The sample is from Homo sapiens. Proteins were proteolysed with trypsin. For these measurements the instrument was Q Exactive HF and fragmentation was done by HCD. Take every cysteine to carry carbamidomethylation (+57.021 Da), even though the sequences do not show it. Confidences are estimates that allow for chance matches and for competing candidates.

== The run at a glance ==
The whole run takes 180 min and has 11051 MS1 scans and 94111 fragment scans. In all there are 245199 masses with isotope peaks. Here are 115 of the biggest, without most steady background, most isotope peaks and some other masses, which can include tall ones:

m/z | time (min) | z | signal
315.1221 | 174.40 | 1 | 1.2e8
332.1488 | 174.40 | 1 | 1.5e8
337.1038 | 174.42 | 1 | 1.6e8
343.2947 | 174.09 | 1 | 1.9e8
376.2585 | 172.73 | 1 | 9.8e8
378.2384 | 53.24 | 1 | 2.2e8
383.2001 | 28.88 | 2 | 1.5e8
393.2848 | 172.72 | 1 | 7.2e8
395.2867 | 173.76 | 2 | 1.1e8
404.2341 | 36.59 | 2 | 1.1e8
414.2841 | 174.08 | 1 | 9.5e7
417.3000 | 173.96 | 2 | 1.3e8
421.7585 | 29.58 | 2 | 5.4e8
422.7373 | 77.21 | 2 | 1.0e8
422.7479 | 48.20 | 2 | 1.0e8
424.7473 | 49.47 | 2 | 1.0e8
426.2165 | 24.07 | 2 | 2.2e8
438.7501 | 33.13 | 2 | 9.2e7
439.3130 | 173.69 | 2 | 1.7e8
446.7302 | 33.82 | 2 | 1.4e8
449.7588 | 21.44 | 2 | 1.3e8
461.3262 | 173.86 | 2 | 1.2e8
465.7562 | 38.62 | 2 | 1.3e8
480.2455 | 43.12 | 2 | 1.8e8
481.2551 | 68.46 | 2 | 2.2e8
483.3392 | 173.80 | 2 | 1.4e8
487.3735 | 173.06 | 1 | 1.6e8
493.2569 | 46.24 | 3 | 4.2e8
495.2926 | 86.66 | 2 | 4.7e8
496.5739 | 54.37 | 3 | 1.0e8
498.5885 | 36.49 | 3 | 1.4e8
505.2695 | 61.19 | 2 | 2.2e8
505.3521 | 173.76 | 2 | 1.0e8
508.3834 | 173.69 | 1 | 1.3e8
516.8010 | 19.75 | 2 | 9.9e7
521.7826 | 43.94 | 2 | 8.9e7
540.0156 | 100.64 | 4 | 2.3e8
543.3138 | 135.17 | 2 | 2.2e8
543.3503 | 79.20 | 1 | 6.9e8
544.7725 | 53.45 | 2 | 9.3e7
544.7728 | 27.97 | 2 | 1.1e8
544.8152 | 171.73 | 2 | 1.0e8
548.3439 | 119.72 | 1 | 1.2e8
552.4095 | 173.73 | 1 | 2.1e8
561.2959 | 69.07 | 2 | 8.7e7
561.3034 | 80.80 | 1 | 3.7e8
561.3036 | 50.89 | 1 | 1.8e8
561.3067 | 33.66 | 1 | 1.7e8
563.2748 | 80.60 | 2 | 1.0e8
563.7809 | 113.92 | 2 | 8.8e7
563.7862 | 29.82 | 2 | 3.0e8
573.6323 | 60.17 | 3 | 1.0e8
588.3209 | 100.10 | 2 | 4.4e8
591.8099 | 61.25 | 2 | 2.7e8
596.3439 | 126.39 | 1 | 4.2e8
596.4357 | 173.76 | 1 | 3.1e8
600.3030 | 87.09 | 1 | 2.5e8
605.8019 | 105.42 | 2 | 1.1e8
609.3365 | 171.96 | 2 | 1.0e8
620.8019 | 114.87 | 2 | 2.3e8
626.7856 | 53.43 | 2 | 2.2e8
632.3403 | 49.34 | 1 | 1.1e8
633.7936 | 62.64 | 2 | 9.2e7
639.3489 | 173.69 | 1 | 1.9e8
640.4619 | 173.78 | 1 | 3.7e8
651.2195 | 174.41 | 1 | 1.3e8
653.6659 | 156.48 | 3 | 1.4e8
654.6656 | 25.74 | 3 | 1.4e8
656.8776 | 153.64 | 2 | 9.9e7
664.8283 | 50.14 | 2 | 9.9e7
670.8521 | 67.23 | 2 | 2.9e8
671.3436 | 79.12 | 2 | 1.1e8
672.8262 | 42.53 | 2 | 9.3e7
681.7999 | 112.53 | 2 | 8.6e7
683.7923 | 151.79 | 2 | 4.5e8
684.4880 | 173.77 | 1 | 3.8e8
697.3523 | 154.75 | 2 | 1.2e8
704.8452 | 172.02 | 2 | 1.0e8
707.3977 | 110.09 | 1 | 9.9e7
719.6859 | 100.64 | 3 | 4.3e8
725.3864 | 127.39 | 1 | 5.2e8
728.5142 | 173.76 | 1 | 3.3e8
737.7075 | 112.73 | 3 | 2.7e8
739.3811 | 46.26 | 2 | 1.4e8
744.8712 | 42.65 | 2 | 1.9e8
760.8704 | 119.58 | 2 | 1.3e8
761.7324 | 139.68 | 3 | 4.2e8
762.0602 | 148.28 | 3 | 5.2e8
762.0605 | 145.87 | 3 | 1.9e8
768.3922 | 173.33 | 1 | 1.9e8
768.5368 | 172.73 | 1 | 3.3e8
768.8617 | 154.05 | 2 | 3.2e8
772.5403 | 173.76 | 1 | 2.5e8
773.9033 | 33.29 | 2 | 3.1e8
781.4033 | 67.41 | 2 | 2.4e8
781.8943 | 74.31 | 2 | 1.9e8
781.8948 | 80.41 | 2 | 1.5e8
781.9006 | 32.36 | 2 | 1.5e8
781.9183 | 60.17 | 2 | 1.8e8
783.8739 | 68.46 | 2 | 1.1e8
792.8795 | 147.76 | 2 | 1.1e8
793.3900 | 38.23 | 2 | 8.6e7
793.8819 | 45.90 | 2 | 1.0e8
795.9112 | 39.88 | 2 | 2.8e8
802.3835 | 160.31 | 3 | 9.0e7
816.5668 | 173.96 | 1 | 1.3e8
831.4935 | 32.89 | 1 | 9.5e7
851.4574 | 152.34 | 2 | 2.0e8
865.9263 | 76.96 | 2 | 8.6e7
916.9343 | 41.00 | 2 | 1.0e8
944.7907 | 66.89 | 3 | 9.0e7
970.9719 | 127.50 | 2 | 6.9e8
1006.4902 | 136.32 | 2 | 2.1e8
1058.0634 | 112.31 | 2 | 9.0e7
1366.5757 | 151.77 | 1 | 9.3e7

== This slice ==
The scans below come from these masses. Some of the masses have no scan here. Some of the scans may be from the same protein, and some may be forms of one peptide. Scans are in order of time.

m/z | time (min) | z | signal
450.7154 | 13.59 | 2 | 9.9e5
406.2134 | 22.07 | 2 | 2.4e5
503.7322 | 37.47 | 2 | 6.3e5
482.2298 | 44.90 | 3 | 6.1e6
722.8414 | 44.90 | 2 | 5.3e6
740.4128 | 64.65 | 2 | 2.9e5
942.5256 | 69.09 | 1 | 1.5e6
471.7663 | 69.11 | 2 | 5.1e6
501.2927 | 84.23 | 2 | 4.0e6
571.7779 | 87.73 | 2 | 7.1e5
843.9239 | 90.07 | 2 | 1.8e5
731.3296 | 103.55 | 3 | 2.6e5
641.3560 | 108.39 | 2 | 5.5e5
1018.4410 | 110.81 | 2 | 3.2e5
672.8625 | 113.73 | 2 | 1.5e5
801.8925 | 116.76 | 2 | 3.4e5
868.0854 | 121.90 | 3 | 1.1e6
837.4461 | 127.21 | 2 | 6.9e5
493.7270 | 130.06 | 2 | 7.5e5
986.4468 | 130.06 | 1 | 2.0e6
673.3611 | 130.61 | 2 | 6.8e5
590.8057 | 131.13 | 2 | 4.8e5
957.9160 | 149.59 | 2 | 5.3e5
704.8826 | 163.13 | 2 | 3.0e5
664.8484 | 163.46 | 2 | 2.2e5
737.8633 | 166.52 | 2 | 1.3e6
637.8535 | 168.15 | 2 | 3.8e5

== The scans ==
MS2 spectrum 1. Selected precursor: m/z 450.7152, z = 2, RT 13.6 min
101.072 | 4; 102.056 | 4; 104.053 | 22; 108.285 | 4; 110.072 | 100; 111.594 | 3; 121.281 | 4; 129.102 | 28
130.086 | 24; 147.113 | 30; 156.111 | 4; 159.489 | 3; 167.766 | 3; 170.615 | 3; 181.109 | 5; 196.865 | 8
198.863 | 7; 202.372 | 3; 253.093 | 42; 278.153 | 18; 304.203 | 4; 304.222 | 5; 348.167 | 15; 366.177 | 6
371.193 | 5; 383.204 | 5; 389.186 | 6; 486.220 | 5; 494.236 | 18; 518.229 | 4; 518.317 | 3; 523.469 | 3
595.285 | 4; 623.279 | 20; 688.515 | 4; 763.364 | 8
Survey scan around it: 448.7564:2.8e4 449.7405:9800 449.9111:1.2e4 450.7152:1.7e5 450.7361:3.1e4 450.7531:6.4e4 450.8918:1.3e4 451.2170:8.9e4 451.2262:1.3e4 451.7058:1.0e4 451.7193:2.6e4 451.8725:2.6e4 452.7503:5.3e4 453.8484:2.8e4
Annotated peaks:
101.072 → Imm-Q
102.056 → Imm-E
104.053 → Imm-M
110.072 → Imm-H
129.102 → y1-18
130.086 → y1-17
147.113 → y1
253.093 → b2
278.153 → y2
348.167 → b3-18
366.177 → b3
371.193 → internal LQE
389.186 → y3-18
486.220 → internal DLQE
494.236 → b4
518.229 → y4-17
595.285 → a5
623.279 → b5
763.364 → y6
Putative IDs:
#1 HDLQEMK (very high, 99%)

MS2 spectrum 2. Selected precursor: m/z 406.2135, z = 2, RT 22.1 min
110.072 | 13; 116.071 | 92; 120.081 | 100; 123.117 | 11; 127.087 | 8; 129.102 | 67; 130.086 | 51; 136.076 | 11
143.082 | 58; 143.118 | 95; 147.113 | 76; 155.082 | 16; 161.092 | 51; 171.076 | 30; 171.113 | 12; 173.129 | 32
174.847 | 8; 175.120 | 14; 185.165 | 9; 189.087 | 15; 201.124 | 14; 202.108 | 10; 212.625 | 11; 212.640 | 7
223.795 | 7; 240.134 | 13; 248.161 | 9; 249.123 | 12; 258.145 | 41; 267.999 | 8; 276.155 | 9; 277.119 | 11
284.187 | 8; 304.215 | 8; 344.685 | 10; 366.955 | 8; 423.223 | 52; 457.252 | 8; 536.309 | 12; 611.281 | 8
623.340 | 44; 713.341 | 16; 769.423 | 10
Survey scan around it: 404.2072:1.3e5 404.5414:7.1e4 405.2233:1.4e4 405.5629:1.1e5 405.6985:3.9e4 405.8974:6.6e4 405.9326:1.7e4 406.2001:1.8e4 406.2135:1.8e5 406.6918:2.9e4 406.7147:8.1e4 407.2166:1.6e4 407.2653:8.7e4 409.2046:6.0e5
Annotated peaks:
120.081 → Imm-F
129.102 → y1-18
130.086 → y1-17
147.113 → y1
161.092 → a2
171.076 → b2-18
173.129 → internal SI-28
189.087 → b2
201.124 → internal SI
249.123 → internal FE-28
258.145 → y2-18
276.155 → y2
277.119 → internal FE
423.223 → y3
536.309 → y4
623.340 → y5
Putative IDs:
#1 STSIFEK (very high, 99%)

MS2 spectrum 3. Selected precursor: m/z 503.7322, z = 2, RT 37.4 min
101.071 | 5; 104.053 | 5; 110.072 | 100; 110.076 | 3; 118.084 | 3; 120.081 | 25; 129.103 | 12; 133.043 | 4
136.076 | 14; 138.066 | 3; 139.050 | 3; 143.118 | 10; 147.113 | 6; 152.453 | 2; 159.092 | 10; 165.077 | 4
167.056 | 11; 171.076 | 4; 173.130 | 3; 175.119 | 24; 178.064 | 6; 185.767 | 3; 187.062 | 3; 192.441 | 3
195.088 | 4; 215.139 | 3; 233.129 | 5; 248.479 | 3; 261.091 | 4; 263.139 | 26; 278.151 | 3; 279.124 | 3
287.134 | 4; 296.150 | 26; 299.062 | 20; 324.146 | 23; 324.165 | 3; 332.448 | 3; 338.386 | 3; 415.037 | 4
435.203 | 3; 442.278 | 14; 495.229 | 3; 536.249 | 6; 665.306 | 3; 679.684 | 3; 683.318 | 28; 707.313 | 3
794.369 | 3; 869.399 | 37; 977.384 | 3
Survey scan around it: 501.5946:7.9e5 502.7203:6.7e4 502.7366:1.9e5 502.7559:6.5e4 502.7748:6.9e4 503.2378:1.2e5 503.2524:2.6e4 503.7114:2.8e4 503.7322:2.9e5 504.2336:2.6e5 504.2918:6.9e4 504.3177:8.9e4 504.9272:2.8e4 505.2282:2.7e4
Annotated peaks:
104.053 → Imm-M
110.072 → Imm-H
120.081 → Imm-F
159.092 → Imm-W
175.119 → y1
261.091 → internal ME
287.134 → y2-17
296.150 → a2
324.146 → b2
435.203 → y3
536.249 → y4
665.306 → y5-18
683.318 → y5
869.399 → y6
Putative IDs:
#1 HWFTMER (very high, 99%)

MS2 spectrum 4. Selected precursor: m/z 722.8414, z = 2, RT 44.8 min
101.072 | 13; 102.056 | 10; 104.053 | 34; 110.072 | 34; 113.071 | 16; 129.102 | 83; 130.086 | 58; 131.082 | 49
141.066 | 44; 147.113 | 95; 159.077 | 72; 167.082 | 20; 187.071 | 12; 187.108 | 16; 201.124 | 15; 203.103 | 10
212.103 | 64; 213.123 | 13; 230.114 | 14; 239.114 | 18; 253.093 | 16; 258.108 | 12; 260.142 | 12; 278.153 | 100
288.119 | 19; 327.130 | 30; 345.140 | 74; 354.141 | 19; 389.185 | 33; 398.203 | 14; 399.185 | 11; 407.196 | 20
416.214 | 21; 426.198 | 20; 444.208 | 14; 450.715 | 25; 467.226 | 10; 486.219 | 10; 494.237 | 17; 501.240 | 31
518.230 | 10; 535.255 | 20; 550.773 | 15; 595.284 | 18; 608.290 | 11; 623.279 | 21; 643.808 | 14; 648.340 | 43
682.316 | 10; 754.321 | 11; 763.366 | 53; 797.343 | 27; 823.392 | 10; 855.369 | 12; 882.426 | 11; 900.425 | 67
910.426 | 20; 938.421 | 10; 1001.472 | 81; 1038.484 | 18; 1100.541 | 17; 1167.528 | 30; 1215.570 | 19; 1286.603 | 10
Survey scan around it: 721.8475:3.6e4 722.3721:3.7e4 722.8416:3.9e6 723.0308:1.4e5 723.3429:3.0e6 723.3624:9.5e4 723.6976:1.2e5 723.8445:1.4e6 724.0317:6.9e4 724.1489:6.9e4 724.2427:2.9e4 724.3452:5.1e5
Compared with scan 1, the neutral mass is about 544.25 Da heavier. The peaks in common include that scan's y1, y2 and y6. Moved by the same mass: that scan's b2 to 797.343 (b8 here), b3 to 910.426 (b9 here), b4 to 1038.484 (b10 here), b5 to 1167.528 (b11 here).
Annotated peaks:
101.072 → Imm-Q
102.056 → Imm-E
104.053 → Imm-M
110.072 → Imm-H
129.102 → y1-18
130.086 → y1-17
131.082 → a2
141.066 → b2-18
147.113 → y1
159.077 → b2
187.071 → internal AD
201.124 → internal VT
212.103 → b3-18
230.114 → b3
239.114 → internal TH
253.093 → internal HD
258.108 → internal QE
260.142 → y2-18
278.153 → y2
288.119 → internal TAD
327.130 → b4-18
345.140 → b4
354.141 → internal THD
389.185 → y3-18
407.196 → y3
416.214 → a5
426.198 → b5-18
444.208 → b5
450.715 → y7^2
467.226 → internal THDL
486.219 → internal DLQE
494.237 → internal HDLQ
501.240 → y8^2
518.230 → y4-17
535.255 → y4
550.773 → y9^2
608.290 → y10^2
643.808 → y11^2
648.340 → y5
682.316 → b7
763.366 → y6
797.343 → b8
882.426 → a9
900.425 → y7
910.426 → b9
1001.472 → y8
1038.484 → b10
1100.541 → y9
1167.528 → b11
1215.570 → y10
1286.603 → y11
Putative IDs:
#1 GTADVTHDLQEMK (very high, 99%)

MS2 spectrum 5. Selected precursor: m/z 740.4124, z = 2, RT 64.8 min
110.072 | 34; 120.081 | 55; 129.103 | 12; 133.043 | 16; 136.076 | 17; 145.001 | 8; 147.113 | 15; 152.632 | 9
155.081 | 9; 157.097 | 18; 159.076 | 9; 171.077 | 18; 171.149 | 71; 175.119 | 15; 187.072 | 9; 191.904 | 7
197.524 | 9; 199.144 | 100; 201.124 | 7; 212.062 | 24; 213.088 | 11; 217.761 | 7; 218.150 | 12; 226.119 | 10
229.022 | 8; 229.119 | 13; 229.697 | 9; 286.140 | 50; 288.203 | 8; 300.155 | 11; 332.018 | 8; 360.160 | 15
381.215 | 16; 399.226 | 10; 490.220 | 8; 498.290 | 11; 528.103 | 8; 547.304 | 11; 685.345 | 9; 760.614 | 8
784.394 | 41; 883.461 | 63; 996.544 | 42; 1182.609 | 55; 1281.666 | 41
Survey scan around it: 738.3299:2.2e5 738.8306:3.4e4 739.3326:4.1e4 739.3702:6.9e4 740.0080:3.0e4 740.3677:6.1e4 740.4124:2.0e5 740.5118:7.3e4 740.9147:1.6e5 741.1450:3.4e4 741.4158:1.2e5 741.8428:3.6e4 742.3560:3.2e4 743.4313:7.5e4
Annotated peaks:
110.072 → Imm-H
129.103 → internal VG-28
157.097 → internal VG
159.076 → internal GE-28
171.149 → a2
175.119 → y1
187.072 → internal GE
199.144 → b2
201.124 → internal VT
286.140 → internal VGE
288.203 → y2
300.155 → internal GEI
399.226 → internal VGEI
784.394 → y6
883.461 → y7
996.544 → y8
1182.609 → y10
Putative IDs:
#1 VVVGEIVTEEHLR (very high, 99%)

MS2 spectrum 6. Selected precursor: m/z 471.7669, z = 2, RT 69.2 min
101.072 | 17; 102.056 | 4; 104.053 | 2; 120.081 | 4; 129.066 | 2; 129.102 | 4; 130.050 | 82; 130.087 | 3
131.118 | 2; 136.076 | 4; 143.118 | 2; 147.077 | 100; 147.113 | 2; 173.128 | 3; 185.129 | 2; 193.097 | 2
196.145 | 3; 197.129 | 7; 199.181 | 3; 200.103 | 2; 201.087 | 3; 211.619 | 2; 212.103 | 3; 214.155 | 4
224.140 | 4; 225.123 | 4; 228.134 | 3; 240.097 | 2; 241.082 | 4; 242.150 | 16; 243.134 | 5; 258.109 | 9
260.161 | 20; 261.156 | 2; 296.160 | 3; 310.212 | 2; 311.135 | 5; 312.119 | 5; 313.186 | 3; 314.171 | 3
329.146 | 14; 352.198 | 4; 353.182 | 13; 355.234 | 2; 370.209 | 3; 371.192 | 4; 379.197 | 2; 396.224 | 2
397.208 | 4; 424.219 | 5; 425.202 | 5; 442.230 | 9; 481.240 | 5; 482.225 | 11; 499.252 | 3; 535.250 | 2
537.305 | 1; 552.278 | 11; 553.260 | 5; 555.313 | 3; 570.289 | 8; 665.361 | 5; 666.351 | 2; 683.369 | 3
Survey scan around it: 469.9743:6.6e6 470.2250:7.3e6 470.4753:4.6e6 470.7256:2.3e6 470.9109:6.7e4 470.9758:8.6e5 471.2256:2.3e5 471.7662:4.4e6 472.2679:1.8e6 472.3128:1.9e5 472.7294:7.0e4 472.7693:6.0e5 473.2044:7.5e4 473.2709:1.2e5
Annotated peaks:
101.072 → Imm-Q
102.056 → Imm-E
225.123 → b2-18
242.150 → y2-18
243.134 → b2
260.161 → y2
353.182 → b3-18
370.209 → y3-18
371.192 → b3
442.230 → y4-17
537.305 → b5-18
555.313 → b5
665.361 → b6-18
666.351 → b6-17
683.369 → b6
Putative IDs:
#1 IEQIAQQL (high, 90%)

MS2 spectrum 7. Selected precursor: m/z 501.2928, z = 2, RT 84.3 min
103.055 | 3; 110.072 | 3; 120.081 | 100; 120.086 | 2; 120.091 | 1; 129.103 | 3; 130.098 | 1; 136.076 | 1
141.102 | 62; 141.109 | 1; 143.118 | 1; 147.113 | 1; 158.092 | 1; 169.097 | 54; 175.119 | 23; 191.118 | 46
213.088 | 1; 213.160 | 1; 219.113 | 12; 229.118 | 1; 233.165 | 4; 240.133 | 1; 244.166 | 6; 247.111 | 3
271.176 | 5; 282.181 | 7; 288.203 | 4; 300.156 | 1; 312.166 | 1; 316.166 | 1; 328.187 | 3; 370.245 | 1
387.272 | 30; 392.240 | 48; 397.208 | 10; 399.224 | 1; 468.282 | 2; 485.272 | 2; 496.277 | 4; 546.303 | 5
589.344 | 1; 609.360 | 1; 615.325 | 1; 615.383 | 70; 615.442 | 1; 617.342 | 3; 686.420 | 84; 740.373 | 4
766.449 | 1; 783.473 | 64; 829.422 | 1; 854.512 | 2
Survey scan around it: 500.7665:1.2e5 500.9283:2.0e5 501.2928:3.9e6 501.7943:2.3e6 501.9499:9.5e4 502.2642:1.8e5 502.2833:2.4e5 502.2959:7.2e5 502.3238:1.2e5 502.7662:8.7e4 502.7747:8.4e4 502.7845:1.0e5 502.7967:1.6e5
Annotated peaks:
120.081 → Imm-F
141.102 → internal AP-28
158.092 → y1-17
169.097 → internal AP
175.119 → y1
191.118 → a2
213.160 → internal VI
219.113 → b2
229.118 → internal LD
240.133 → internal APA
271.176 → y2-17
282.181 → internal PAL
288.203 → y2
300.156 → internal ALD
316.166 → b3
328.187 → internal LDV
370.245 → y3-17
387.272 → y3
392.240 → y7^2
397.208 → internal PALD
399.224 → internal ALDV
485.272 → y4-17
496.277 → internal PALDV
609.360 → internal PALDVI
615.383 → y5
686.420 → y6
766.449 → y7-17
783.473 → y7
854.512 → y8
Putative IDs:
#1 FAPALDVIR (very high, 99%)

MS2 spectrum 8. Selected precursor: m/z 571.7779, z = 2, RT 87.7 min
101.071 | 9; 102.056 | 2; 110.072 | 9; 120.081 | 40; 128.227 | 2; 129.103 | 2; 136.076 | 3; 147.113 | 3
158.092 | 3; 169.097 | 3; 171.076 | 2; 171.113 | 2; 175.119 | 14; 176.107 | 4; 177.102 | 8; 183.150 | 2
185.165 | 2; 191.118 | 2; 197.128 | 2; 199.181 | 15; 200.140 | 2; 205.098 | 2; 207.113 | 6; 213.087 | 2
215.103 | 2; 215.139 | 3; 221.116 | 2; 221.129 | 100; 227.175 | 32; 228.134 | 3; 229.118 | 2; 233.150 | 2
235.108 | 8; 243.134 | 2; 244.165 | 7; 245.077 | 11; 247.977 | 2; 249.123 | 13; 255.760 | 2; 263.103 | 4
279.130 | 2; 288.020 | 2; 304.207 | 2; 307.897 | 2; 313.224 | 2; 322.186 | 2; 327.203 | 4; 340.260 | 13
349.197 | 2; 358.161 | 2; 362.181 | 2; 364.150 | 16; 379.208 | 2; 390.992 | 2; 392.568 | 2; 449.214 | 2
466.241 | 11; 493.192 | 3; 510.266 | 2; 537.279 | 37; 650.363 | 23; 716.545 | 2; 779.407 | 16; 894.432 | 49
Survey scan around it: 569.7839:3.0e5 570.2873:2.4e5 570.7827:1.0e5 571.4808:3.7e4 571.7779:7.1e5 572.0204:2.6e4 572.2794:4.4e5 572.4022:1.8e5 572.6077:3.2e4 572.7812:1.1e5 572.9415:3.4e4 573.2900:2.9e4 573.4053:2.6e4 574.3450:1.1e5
Annotated peaks:
102.056 → Imm-E
120.081 → Imm-F
158.092 → y1-17
175.119 → y1
177.102 → internal GF-28
205.098 → internal GF
215.139 → internal EI-28
221.129 → a2
235.108 → internal FD-28
243.134 → internal EI
245.077 → internal DE
249.123 → b2
263.103 → internal FD
322.186 → y2
358.161 → internal DEI
362.181 → y3-17
364.150 → b3
379.208 → y3
449.214 → y4-17
466.241 → y4
493.192 → b4
537.279 → y5
650.363 → y6
779.407 → y7
894.432 → y8
Putative IDs:
#1 TFDEIASGFR (very high, 99%)

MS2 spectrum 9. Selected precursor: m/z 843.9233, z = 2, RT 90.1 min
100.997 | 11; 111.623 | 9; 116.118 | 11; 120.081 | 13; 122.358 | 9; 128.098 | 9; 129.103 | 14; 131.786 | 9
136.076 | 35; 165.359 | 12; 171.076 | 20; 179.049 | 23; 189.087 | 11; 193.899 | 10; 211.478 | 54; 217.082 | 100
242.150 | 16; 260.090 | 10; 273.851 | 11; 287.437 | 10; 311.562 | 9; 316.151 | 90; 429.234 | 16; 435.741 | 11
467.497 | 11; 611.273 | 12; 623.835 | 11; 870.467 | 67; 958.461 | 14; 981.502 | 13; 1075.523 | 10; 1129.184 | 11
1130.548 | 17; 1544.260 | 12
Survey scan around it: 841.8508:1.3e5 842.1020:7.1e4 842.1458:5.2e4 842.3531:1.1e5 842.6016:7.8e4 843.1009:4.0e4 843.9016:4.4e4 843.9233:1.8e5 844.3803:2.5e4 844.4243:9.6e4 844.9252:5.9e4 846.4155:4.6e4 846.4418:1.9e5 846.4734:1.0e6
Annotated peaks:
129.103 → y1-18
189.087 → a2
217.082 → b2
242.150 → internal LQ
316.151 → b3
429.234 → b4
435.741 → y8^2
870.467 → y8
981.502 → y9-18
1130.548 → y10
Putative IDs:
#1 SEVLQMEPDNVNALK (high, 90%)

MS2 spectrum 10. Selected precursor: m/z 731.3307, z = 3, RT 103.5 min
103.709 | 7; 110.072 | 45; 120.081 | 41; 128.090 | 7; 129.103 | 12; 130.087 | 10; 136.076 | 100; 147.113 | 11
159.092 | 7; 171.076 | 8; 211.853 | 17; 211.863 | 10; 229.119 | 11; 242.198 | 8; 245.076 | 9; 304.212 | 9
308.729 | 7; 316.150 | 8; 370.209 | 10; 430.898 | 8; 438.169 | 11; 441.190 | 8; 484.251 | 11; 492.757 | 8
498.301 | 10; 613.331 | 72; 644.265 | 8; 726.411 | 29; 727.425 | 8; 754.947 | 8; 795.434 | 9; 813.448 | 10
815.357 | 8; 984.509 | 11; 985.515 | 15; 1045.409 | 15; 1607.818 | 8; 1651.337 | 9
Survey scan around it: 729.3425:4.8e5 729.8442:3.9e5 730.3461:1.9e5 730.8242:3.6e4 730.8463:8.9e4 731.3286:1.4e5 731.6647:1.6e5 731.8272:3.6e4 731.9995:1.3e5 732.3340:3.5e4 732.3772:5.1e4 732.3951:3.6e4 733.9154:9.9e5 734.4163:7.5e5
Annotated peaks:
110.072 → Imm-H
136.076 → Imm-Y
229.119 → internal LD
242.198 → a2
245.076 → internal ED
316.150 → internal DIS
370.209 → y3
484.251 → y5
492.757 → b9^2
498.301 → b4
613.331 → b5
726.411 → b6
795.434 → b7-18
813.448 → b7
815.357 → y8
984.509 → b9
1045.409 → y10
Putative IDs:
#1 RLLDDISNGYDDSEDGGHTL (high, 90%)

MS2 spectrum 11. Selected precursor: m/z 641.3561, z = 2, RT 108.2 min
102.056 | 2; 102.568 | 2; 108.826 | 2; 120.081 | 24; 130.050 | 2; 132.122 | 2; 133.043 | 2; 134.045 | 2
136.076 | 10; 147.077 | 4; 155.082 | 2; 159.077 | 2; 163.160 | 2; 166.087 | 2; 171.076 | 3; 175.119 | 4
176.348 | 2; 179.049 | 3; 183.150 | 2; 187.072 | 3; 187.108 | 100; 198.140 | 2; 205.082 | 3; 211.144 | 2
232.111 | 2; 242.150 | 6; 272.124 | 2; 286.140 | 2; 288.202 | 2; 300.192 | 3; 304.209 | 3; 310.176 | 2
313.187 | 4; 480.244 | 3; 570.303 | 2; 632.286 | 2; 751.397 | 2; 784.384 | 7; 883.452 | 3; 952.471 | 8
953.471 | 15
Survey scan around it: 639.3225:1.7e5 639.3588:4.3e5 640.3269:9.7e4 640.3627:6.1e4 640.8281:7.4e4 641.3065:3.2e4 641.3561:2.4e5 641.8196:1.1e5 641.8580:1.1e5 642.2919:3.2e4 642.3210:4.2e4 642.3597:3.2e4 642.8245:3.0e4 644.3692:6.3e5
Annotated peaks:
102.056 → Imm-E
159.077 → internal EG-28
183.150 → internal LP-28
187.072 → internal EG
187.108 → y2
211.144 → internal LP
242.150 → b2
286.140 → internal VEG
300.192 → y3
313.187 → b3
784.384 → b8
883.452 → b9
Putative IDs:
#1 LQAVEGGEVVLPA (very high, 99%)

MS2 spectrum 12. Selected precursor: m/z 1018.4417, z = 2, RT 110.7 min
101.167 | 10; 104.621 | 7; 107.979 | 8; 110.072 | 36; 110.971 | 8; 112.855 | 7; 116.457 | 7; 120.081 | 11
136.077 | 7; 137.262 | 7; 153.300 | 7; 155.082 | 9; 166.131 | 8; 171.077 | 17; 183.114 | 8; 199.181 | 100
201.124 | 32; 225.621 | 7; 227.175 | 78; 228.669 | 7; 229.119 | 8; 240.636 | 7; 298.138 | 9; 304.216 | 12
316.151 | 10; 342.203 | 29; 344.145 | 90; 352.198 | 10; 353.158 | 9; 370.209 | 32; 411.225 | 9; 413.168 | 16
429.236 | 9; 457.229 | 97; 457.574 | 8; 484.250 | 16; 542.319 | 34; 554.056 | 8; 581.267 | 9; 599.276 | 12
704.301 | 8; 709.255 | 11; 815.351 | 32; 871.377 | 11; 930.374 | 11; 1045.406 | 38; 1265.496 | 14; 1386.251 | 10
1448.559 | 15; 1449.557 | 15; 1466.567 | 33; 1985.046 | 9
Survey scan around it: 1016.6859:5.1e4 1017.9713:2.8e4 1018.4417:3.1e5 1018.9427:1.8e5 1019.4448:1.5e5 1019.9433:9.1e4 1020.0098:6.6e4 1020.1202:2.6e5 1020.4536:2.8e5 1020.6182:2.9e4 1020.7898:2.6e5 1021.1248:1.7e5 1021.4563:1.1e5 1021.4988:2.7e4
Against scan 10, the neutral mass is about 156.10 Da lighter. Recurring here: that scan's y3, y5, y8 and y10. Shifted by that mass: scan 10's b4 to 342.203 (b3 here), b5 to 457.229 (b4 here).
Annotated peaks:
110.072 → Imm-H
136.077 → Imm-Y
183.114 → internal IS-18
199.181 → a2
201.124 → internal IS
227.175 → b2
229.119 → internal LD
298.138 → internal DIS-18
316.151 → internal DIS
342.203 → b3
344.145 → internal LDD
352.198 → y3-18
353.158 → internal GGHT
370.209 → y3
429.236 → a4
457.229 → b4
484.250 → y5
581.267 → y6-18
599.276 → y6
815.351 → y8
930.374 → y9
1045.406 → y10
1265.496 → y12
1448.559 → y14-18
1449.557 → y14-18 isotope
1466.567 → y14
Putative IDs:
#1 LLDDISNGYDDSEDGGHTL (very high, 99%)

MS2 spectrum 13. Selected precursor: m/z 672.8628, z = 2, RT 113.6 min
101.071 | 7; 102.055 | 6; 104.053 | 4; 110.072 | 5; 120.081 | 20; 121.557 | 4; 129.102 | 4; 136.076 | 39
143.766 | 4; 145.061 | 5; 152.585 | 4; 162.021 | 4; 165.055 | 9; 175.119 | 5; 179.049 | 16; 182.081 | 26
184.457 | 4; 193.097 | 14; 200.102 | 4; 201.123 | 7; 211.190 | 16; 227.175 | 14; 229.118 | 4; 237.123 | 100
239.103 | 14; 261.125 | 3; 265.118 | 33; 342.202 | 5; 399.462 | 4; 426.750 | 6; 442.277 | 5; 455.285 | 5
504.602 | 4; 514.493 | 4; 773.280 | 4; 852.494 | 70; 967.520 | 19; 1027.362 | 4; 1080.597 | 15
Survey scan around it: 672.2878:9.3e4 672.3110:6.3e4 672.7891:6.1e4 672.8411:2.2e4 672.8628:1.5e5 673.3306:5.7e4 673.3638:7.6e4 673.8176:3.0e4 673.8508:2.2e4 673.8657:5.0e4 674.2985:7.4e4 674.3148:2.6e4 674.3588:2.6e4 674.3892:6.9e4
Annotated peaks:
102.055 → Imm-E
136.076 → Imm-Y
175.119 → y1
201.123 → internal LD-28
229.118 → internal LD
237.123 → a2
265.118 → b2
426.750 → y8^2
442.277 → y4
852.494 → y8
967.520 → y9
1080.597 → y10
Putative IDs:
#1 TYLDPALELGPR (moderate, 80%)

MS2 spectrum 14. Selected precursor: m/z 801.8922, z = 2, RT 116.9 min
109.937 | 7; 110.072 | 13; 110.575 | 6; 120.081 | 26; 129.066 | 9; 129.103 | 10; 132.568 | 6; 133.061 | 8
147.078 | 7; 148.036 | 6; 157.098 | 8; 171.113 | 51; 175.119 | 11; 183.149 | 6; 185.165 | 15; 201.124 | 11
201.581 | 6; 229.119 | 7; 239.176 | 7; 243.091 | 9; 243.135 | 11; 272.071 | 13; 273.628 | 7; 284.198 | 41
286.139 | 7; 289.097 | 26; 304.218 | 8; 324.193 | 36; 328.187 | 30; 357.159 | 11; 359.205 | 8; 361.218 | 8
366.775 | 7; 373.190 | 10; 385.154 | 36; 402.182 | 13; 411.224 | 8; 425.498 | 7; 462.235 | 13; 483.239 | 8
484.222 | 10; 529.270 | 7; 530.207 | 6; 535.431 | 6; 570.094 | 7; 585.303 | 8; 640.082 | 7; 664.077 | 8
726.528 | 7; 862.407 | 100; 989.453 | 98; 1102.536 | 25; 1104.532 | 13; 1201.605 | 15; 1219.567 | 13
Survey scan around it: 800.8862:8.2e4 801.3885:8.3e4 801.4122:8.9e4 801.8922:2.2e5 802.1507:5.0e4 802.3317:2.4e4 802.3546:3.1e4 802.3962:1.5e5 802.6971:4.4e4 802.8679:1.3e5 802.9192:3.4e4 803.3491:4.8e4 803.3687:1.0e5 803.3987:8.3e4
Annotated peaks:
120.081 → Imm-F
175.119 → y1
272.071 → b2-17
289.097 → b2
359.205 → y3
373.190 → internal CIV
385.154 → b3-17
402.182 → b3
483.239 → b4-18
484.222 → b4-17
585.303 → y5
989.453 → y8
1102.536 → y9
1201.605 → y10
Putative IDs:
#1 QCIVLPFCPESPR (very high, 99%)

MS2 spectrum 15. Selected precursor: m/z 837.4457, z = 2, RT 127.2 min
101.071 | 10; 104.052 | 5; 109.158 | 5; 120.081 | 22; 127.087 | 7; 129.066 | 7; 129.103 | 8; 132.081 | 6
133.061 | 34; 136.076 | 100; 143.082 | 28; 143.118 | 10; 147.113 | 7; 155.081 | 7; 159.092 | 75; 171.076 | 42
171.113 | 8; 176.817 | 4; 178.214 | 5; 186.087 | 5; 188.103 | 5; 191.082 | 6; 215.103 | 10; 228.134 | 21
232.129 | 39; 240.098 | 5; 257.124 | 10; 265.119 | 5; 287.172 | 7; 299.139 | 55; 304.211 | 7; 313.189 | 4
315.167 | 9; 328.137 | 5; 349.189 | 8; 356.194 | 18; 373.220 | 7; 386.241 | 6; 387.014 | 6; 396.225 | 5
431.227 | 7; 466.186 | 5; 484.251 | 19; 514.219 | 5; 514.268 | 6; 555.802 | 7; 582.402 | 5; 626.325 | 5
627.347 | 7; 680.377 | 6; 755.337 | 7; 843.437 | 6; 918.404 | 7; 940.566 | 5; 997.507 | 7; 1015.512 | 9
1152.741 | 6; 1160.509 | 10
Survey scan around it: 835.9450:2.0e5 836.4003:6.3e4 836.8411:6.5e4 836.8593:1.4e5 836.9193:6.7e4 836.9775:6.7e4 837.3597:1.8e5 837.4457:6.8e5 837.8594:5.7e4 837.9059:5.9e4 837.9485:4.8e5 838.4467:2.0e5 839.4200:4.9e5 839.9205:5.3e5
Annotated peaks:
101.071 → a2
129.066 → b2
133.061 → y1
136.076 → Imm-Y
215.103 → y2-17
228.134 → b3
232.129 → y2
315.167 → internal IGSG
356.194 → b4
431.227 → internal PVYA
484.251 → b5
680.377 → b7
843.437 → b8
997.507 → b10-18
1015.512 → b10
Putative IDs:
#1 AGVQQPVYATIGSGIVN (very high, 99%)

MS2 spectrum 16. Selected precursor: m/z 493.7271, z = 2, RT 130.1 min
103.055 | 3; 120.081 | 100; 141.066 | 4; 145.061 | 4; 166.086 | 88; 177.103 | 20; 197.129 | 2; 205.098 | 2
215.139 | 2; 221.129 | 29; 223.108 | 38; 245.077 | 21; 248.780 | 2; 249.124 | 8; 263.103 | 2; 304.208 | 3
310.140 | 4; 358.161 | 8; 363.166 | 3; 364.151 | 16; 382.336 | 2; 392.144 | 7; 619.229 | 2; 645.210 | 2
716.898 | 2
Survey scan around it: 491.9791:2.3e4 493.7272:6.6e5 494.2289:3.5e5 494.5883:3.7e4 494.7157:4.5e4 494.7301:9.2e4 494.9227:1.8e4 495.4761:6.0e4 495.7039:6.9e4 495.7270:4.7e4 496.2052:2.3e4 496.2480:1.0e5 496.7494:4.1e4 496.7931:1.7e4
Compared with scan 8, the neutral mass is about 156.10 Da lighter. The peaks in common include scan 8's b2 and b3. Moved by the same mass: that scan's y2 to 166.086 (y1 here), y3 to 223.108 (y2 here), y4 to 310.140 (y3 here).
Annotated peaks:
120.081 → Imm-F
145.061 → internal SG
166.086 → y1
205.098 → y2-18
221.129 → a2
223.108 → y2
245.077 → internal DE
249.124 → b2
263.103 → internal FD
310.140 → y3
358.161 → internal DEI
363.166 → y4-18
364.151 → b3
392.144 → internal FDE
Putative IDs:
#1 TFDEIASGF (very high, 98%)

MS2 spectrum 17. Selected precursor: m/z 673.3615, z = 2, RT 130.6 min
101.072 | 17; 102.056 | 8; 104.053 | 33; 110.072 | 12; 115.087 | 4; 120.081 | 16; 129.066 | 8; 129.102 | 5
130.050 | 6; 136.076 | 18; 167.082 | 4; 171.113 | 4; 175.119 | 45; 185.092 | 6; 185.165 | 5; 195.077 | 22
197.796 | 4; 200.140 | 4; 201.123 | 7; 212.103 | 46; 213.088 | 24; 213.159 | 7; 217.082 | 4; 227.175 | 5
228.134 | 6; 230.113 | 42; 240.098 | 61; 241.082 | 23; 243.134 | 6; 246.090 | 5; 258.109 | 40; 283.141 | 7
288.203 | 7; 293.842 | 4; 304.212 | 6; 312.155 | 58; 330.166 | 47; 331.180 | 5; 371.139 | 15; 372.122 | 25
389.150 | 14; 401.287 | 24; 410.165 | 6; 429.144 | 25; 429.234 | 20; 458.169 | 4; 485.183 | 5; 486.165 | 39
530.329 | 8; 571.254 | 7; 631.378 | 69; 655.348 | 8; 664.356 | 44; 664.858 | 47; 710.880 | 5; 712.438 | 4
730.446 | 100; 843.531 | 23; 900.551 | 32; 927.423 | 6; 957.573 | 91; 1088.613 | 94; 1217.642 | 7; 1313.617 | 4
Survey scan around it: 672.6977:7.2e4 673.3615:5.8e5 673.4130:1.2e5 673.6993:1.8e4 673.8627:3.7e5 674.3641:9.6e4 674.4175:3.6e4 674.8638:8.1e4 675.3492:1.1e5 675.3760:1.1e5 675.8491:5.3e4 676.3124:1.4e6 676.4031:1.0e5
Annotated peaks:
101.072 → a1
102.056 → Imm-E
104.053 → Imm-M
171.113 → internal GI
175.119 → y1
185.165 → internal IV-28
201.123 → internal VT
213.159 → internal IV
227.175 → internal LI
228.134 → internal GGI
230.113 → a2
240.098 → b2-18
241.082 → b2-17
243.134 → internal EL
246.090 → internal MGG
258.109 → b2
288.203 → y2
312.155 → internal VTE-18
330.166 → internal VTE
371.139 → b3-18
372.122 → b3-17
389.150 → b3
401.287 → y3
429.144 → b4-17
485.183 → b5-18
486.165 → b5-17
530.329 → y4
631.378 → y5
664.356 → prec-18^2
664.858 → prec-18^2 isotope
712.438 → y6-18
730.446 → y6
843.531 → y7
900.551 → y8
927.423 → b9-18
957.573 → y9
1088.613 → y10
Putative IDs:
#1 QEMGGIVTELIR (very high, 99%)

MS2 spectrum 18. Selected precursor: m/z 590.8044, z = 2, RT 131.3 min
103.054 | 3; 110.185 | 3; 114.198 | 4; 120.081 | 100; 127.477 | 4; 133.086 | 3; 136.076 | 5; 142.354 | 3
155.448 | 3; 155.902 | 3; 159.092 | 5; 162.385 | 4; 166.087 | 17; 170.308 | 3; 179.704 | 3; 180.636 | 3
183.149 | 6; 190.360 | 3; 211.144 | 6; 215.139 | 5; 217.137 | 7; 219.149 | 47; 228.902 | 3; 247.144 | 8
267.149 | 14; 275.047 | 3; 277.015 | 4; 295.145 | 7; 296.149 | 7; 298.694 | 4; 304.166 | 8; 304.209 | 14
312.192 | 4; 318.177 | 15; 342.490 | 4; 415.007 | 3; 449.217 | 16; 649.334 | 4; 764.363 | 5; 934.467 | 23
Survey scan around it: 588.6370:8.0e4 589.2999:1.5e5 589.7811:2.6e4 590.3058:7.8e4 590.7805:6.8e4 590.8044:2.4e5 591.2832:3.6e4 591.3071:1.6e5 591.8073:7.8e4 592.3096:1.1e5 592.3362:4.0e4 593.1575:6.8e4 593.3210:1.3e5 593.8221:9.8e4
Annotated peaks:
120.081 → Imm-F
219.149 → a2
247.144 → b2
304.166 → b3
318.177 → y3
449.217 → y4
649.334 → y6
764.363 → y7
934.467 → y9
Putative IDs:
#1 VFGLDSIMGNK (very high, 99%)

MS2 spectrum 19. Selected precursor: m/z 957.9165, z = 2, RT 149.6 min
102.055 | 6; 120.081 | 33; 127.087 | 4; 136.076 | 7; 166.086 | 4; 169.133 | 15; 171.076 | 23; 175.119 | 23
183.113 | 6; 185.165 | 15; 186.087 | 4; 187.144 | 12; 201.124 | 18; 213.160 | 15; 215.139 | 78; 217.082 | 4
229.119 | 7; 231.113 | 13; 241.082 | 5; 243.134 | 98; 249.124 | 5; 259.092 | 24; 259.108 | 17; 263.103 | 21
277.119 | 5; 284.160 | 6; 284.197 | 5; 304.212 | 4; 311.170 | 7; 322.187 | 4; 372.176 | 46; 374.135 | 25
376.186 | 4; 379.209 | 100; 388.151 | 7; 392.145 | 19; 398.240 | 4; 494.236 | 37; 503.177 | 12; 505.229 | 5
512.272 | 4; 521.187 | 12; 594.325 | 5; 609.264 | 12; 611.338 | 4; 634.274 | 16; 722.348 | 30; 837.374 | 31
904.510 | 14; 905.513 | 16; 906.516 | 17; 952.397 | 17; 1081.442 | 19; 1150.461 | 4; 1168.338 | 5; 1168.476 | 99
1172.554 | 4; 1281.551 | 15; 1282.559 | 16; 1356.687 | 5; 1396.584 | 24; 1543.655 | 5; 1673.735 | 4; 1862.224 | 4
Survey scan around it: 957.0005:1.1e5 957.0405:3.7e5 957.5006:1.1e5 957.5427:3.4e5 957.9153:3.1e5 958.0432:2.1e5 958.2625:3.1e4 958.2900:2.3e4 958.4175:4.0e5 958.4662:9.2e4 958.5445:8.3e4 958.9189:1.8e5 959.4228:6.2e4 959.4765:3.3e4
Annotated peaks:
102.055 → Imm-E
120.081 → Imm-F
175.119 → y1
183.113 → internal IS-18
201.124 → internal IS
215.139 → a2
217.082 → internal SE
229.119 → internal DI
241.082 → internal EE-18
243.134 → b2
249.124 → internal EF-28
259.092 → internal EE
259.108 → internal EF-18
263.103 → internal FD
277.119 → internal EF
322.187 → y2
372.176 → b3
374.135 → internal EFD-18
376.186 → internal FDI
379.209 → y3
392.145 → internal EFD
494.236 → y4
505.229 → internal EFDI
521.187 → internal EEFD
609.264 → y5
634.274 → b5
722.348 → y6
837.374 → y7
952.397 → y8
1081.442 → y9
1150.461 → y10-18
1168.476 → y10
1281.551 → y11
1282.559 → y11 isotope
1396.584 → y12
1543.655 → y13
Putative IDs:
#1 LEEFDISEDDIDDGFR (very high, 99%)

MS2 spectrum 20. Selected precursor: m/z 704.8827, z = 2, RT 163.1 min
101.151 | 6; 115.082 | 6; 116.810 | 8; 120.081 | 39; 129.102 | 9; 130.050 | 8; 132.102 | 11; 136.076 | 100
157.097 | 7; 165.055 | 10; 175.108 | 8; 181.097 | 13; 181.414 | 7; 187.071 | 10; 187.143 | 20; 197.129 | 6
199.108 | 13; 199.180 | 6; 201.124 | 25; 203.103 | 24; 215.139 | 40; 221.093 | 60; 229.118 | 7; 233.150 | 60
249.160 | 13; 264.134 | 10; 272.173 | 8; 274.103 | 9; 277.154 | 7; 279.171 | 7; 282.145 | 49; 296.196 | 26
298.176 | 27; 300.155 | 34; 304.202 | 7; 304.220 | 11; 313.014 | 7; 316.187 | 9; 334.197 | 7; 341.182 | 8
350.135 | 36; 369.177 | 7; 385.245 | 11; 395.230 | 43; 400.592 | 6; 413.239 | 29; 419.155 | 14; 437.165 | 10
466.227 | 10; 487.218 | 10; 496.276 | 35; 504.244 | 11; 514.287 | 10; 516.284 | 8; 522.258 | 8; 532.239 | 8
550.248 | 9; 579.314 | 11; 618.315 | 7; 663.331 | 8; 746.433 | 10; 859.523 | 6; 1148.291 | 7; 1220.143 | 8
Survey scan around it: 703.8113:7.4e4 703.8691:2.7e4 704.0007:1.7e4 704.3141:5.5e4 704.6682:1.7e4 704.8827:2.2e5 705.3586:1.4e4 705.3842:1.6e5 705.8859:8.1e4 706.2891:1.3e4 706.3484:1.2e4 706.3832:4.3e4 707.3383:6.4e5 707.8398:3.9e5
Annotated peaks:
132.102 → y1
136.076 → Imm-Y
215.139 → y2-18
221.093 → b2
233.150 → y2
274.103 → internal GES
282.145 → internal PTT-18
300.155 → internal PTT
316.187 → y3-18
334.197 → y3
350.135 → b3
413.239 → internal LPTT
419.155 → b4-18
437.165 → b4
514.287 → internal PTTLT
522.258 → a5
532.239 → b5-18
550.248 → b5
663.331 → b6
746.433 → y7
859.523 → y8
Putative IDs:
#1 YGESILPTTLTTL (very high, 99%)

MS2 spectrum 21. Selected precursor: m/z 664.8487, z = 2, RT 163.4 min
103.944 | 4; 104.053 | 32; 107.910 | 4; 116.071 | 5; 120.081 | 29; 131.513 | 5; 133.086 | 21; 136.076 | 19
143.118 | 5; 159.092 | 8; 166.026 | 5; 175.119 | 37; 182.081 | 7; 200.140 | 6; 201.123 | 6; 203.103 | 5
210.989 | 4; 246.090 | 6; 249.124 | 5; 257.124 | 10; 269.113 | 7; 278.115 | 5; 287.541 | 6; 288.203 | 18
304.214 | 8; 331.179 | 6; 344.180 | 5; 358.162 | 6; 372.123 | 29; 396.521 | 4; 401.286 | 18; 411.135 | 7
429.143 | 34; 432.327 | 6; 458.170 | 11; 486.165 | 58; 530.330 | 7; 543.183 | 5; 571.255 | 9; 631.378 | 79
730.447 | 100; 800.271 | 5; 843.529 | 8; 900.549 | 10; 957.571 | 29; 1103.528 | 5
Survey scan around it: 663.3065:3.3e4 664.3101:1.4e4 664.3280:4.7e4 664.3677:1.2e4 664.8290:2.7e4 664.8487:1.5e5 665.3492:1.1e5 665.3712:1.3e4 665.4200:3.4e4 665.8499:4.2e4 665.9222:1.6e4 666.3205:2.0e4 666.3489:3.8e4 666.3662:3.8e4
Against scan 17, the neutral mass is about 17.03 Da lighter. Shared peaks include that scan's y2, y3, y4, y5, y6, y7, y8 and y9. Moved by the same mass: that scan's b3 to 372.123.
Annotated peaks:
104.053 → Imm-M
175.119 → y1
201.123 → internal VT
246.090 → internal MGG
288.203 → y2
344.180 → internal TEL
372.123 → b3
401.286 → y3
411.135 → b4-18
429.143 → b4
458.170 → a5
486.165 → b5
530.330 → y4
631.378 → y5
730.447 → y6
843.529 → y7
900.549 → y8
957.571 → y9
Putative IDs:
#1 [Gln->pyro-Glu]-QEMGGIVTELIR (very high, 99%)

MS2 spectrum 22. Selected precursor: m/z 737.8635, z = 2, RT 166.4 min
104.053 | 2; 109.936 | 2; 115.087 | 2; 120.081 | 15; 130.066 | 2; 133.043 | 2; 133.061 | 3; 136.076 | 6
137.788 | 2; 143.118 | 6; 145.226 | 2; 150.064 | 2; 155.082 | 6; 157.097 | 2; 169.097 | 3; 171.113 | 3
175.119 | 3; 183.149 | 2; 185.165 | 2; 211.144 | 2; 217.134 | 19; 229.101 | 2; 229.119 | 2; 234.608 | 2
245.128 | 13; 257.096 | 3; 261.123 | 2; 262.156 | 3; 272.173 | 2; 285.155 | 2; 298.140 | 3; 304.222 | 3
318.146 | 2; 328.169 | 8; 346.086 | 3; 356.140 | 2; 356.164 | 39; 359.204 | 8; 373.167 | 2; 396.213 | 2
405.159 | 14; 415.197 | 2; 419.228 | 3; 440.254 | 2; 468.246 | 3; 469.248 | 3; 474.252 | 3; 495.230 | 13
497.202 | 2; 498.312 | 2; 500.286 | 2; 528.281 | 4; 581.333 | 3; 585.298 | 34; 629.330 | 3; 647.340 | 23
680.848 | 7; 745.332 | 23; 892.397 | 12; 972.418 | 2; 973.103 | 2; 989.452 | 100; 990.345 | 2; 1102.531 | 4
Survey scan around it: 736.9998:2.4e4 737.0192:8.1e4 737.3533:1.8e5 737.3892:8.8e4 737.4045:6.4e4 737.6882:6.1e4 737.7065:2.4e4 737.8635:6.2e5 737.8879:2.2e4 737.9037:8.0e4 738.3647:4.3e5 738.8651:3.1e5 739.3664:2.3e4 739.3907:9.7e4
Relative to scan 14, the neutral mass is about 128.06 Da lighter. Recurring here: that scan's y1, y3, y5, y8 and y9.
Annotated peaks:
120.081 → Imm-F
133.043 → a1
175.119 → y1
183.149 → internal LP-28
211.144 → internal LP
217.134 → internal PF-28
245.128 → internal PF
272.173 → y2
359.204 → y3
373.167 → y6^2
405.159 → internal PFC
495.230 → y8^2
585.298 → y5
745.332 → y6
892.397 → y7
972.418 → y8-17
989.452 → y8
1102.531 → y9
Putative IDs:
#1 CIVLPFCPESPR (very high, 99%)

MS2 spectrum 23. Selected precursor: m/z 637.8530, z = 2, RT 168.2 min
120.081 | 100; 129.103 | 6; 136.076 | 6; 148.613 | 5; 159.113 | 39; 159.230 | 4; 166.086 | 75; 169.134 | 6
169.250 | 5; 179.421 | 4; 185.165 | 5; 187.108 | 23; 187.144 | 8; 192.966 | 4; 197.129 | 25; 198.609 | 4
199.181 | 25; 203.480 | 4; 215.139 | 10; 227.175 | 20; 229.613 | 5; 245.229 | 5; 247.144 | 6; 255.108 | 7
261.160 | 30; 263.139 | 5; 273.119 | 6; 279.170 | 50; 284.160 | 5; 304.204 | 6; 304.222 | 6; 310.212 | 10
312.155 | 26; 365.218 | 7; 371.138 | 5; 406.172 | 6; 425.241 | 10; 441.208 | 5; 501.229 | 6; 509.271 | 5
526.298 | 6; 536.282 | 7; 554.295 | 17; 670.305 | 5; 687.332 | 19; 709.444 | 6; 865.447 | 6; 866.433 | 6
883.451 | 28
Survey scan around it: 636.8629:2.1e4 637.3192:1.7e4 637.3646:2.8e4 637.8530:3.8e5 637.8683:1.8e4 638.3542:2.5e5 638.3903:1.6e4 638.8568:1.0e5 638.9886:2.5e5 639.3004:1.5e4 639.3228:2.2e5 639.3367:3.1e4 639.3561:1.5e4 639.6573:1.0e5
Annotated peaks:
120.081 → Imm-F
159.113 → a2
166.086 → y1
169.134 → internal PV-28
187.108 → b2
187.144 → internal TI-28
197.129 → internal PV
199.181 → internal IL-28
215.139 → internal TI
227.175 → internal IL
255.108 → internal GNT-18
261.160 → y2-18
273.119 → internal GNT
279.170 → y2
310.212 → internal PVI
312.155 → internal DPV
425.241 → internal IDPV
441.208 → b5-18
554.295 → b6-18
670.305 → b7-17
687.332 → b7
865.447 → b9-18
866.433 → b9-17
883.451 → b9
Putative IDs:
#1 SVGNTIDPVILF (high, 90%)

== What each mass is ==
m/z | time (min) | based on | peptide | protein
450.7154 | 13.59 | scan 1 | HDLQEMK | SLC2A1
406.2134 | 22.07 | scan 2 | STSIFEK | SLC2A1
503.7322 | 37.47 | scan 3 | HWFTMER | ATP6AP1
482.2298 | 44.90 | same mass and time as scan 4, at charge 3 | GTADVTHDLQEMK | SLC2A1
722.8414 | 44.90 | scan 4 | GTADVTHDLQEMK | SLC2A1
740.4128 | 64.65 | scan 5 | VVVGEIVTEEHLR | MAP1B
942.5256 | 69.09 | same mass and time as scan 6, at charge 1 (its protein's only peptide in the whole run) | IEQIAQQL | ERCC2 (rests on one peptide)
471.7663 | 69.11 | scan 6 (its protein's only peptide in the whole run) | IEQIAQQL | ERCC2 (rests on one peptide)
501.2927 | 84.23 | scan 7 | FAPALDVIR | ESAM
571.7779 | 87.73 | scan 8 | TFDEIASGFR | SLC2A1
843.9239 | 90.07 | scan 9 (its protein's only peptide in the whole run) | SEVLQMEPDNVNALK | DNAJC3 (rests on one peptide)
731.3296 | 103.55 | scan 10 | RLLDDISNGYDDSEDGGHTL | MAP1B
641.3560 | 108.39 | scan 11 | LQAVEGGEVVLPA | ESAM
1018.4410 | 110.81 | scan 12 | LLDDISNGYDDSEDGGHTL | MAP1B
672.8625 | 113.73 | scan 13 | TYLDPALELGPR (uncertain) | ATP6AP1, if the peptide is right
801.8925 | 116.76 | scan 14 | QCIVLPFCPESPR | SLC2A1
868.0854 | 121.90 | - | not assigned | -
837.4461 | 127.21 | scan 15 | AGVQQPVYATIGSGIVN | SLC2A1
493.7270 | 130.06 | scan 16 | TFDEIASGF | SLC2A1
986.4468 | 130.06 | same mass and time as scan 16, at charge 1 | TFDEIASGF | SLC2A1
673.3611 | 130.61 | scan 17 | QEMGGIVTELIR | CD82
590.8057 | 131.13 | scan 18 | VFGLDSIMGNK | SLC2A1
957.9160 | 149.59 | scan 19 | LEEFDISEDDIDDGFR | CAPN2
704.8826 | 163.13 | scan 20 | YGESILPTTLTTL | SLC2A1
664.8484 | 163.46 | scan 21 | [Gln->pyro-Glu]-QEMGGIVTELIR | CD82
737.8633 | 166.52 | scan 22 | CIVLPFCPESPR | SLC2A1
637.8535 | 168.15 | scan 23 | SVGNTIDPVILF | MAP1B

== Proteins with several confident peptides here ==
- Scans 1, 2, 4, 8, 14, 15, 16, 18, 20 and 22: 10 peptides of Solute carrier family 2, facilitated glucose transporter member 1 (SLC2A1, P11166). These scans cover residues 52-64, 173-183, 200-212, 233-245, 294-317 and 459-468 of its 492 residues.
- Scans 5, 10, 12 and 23: 4 peptides of Microtubule-associated protein 1B (MAP1B, P46821). These scans cover residues 41-53, 401-412 and 1982-2001 of its 2468 residues.
- Scans 7 and 11: 2 peptides of Endothelial cell-selective adhesion molecule (ESAM, Q96AP7). These scans cover residues 40-52 and 198-206 of its 390 residues.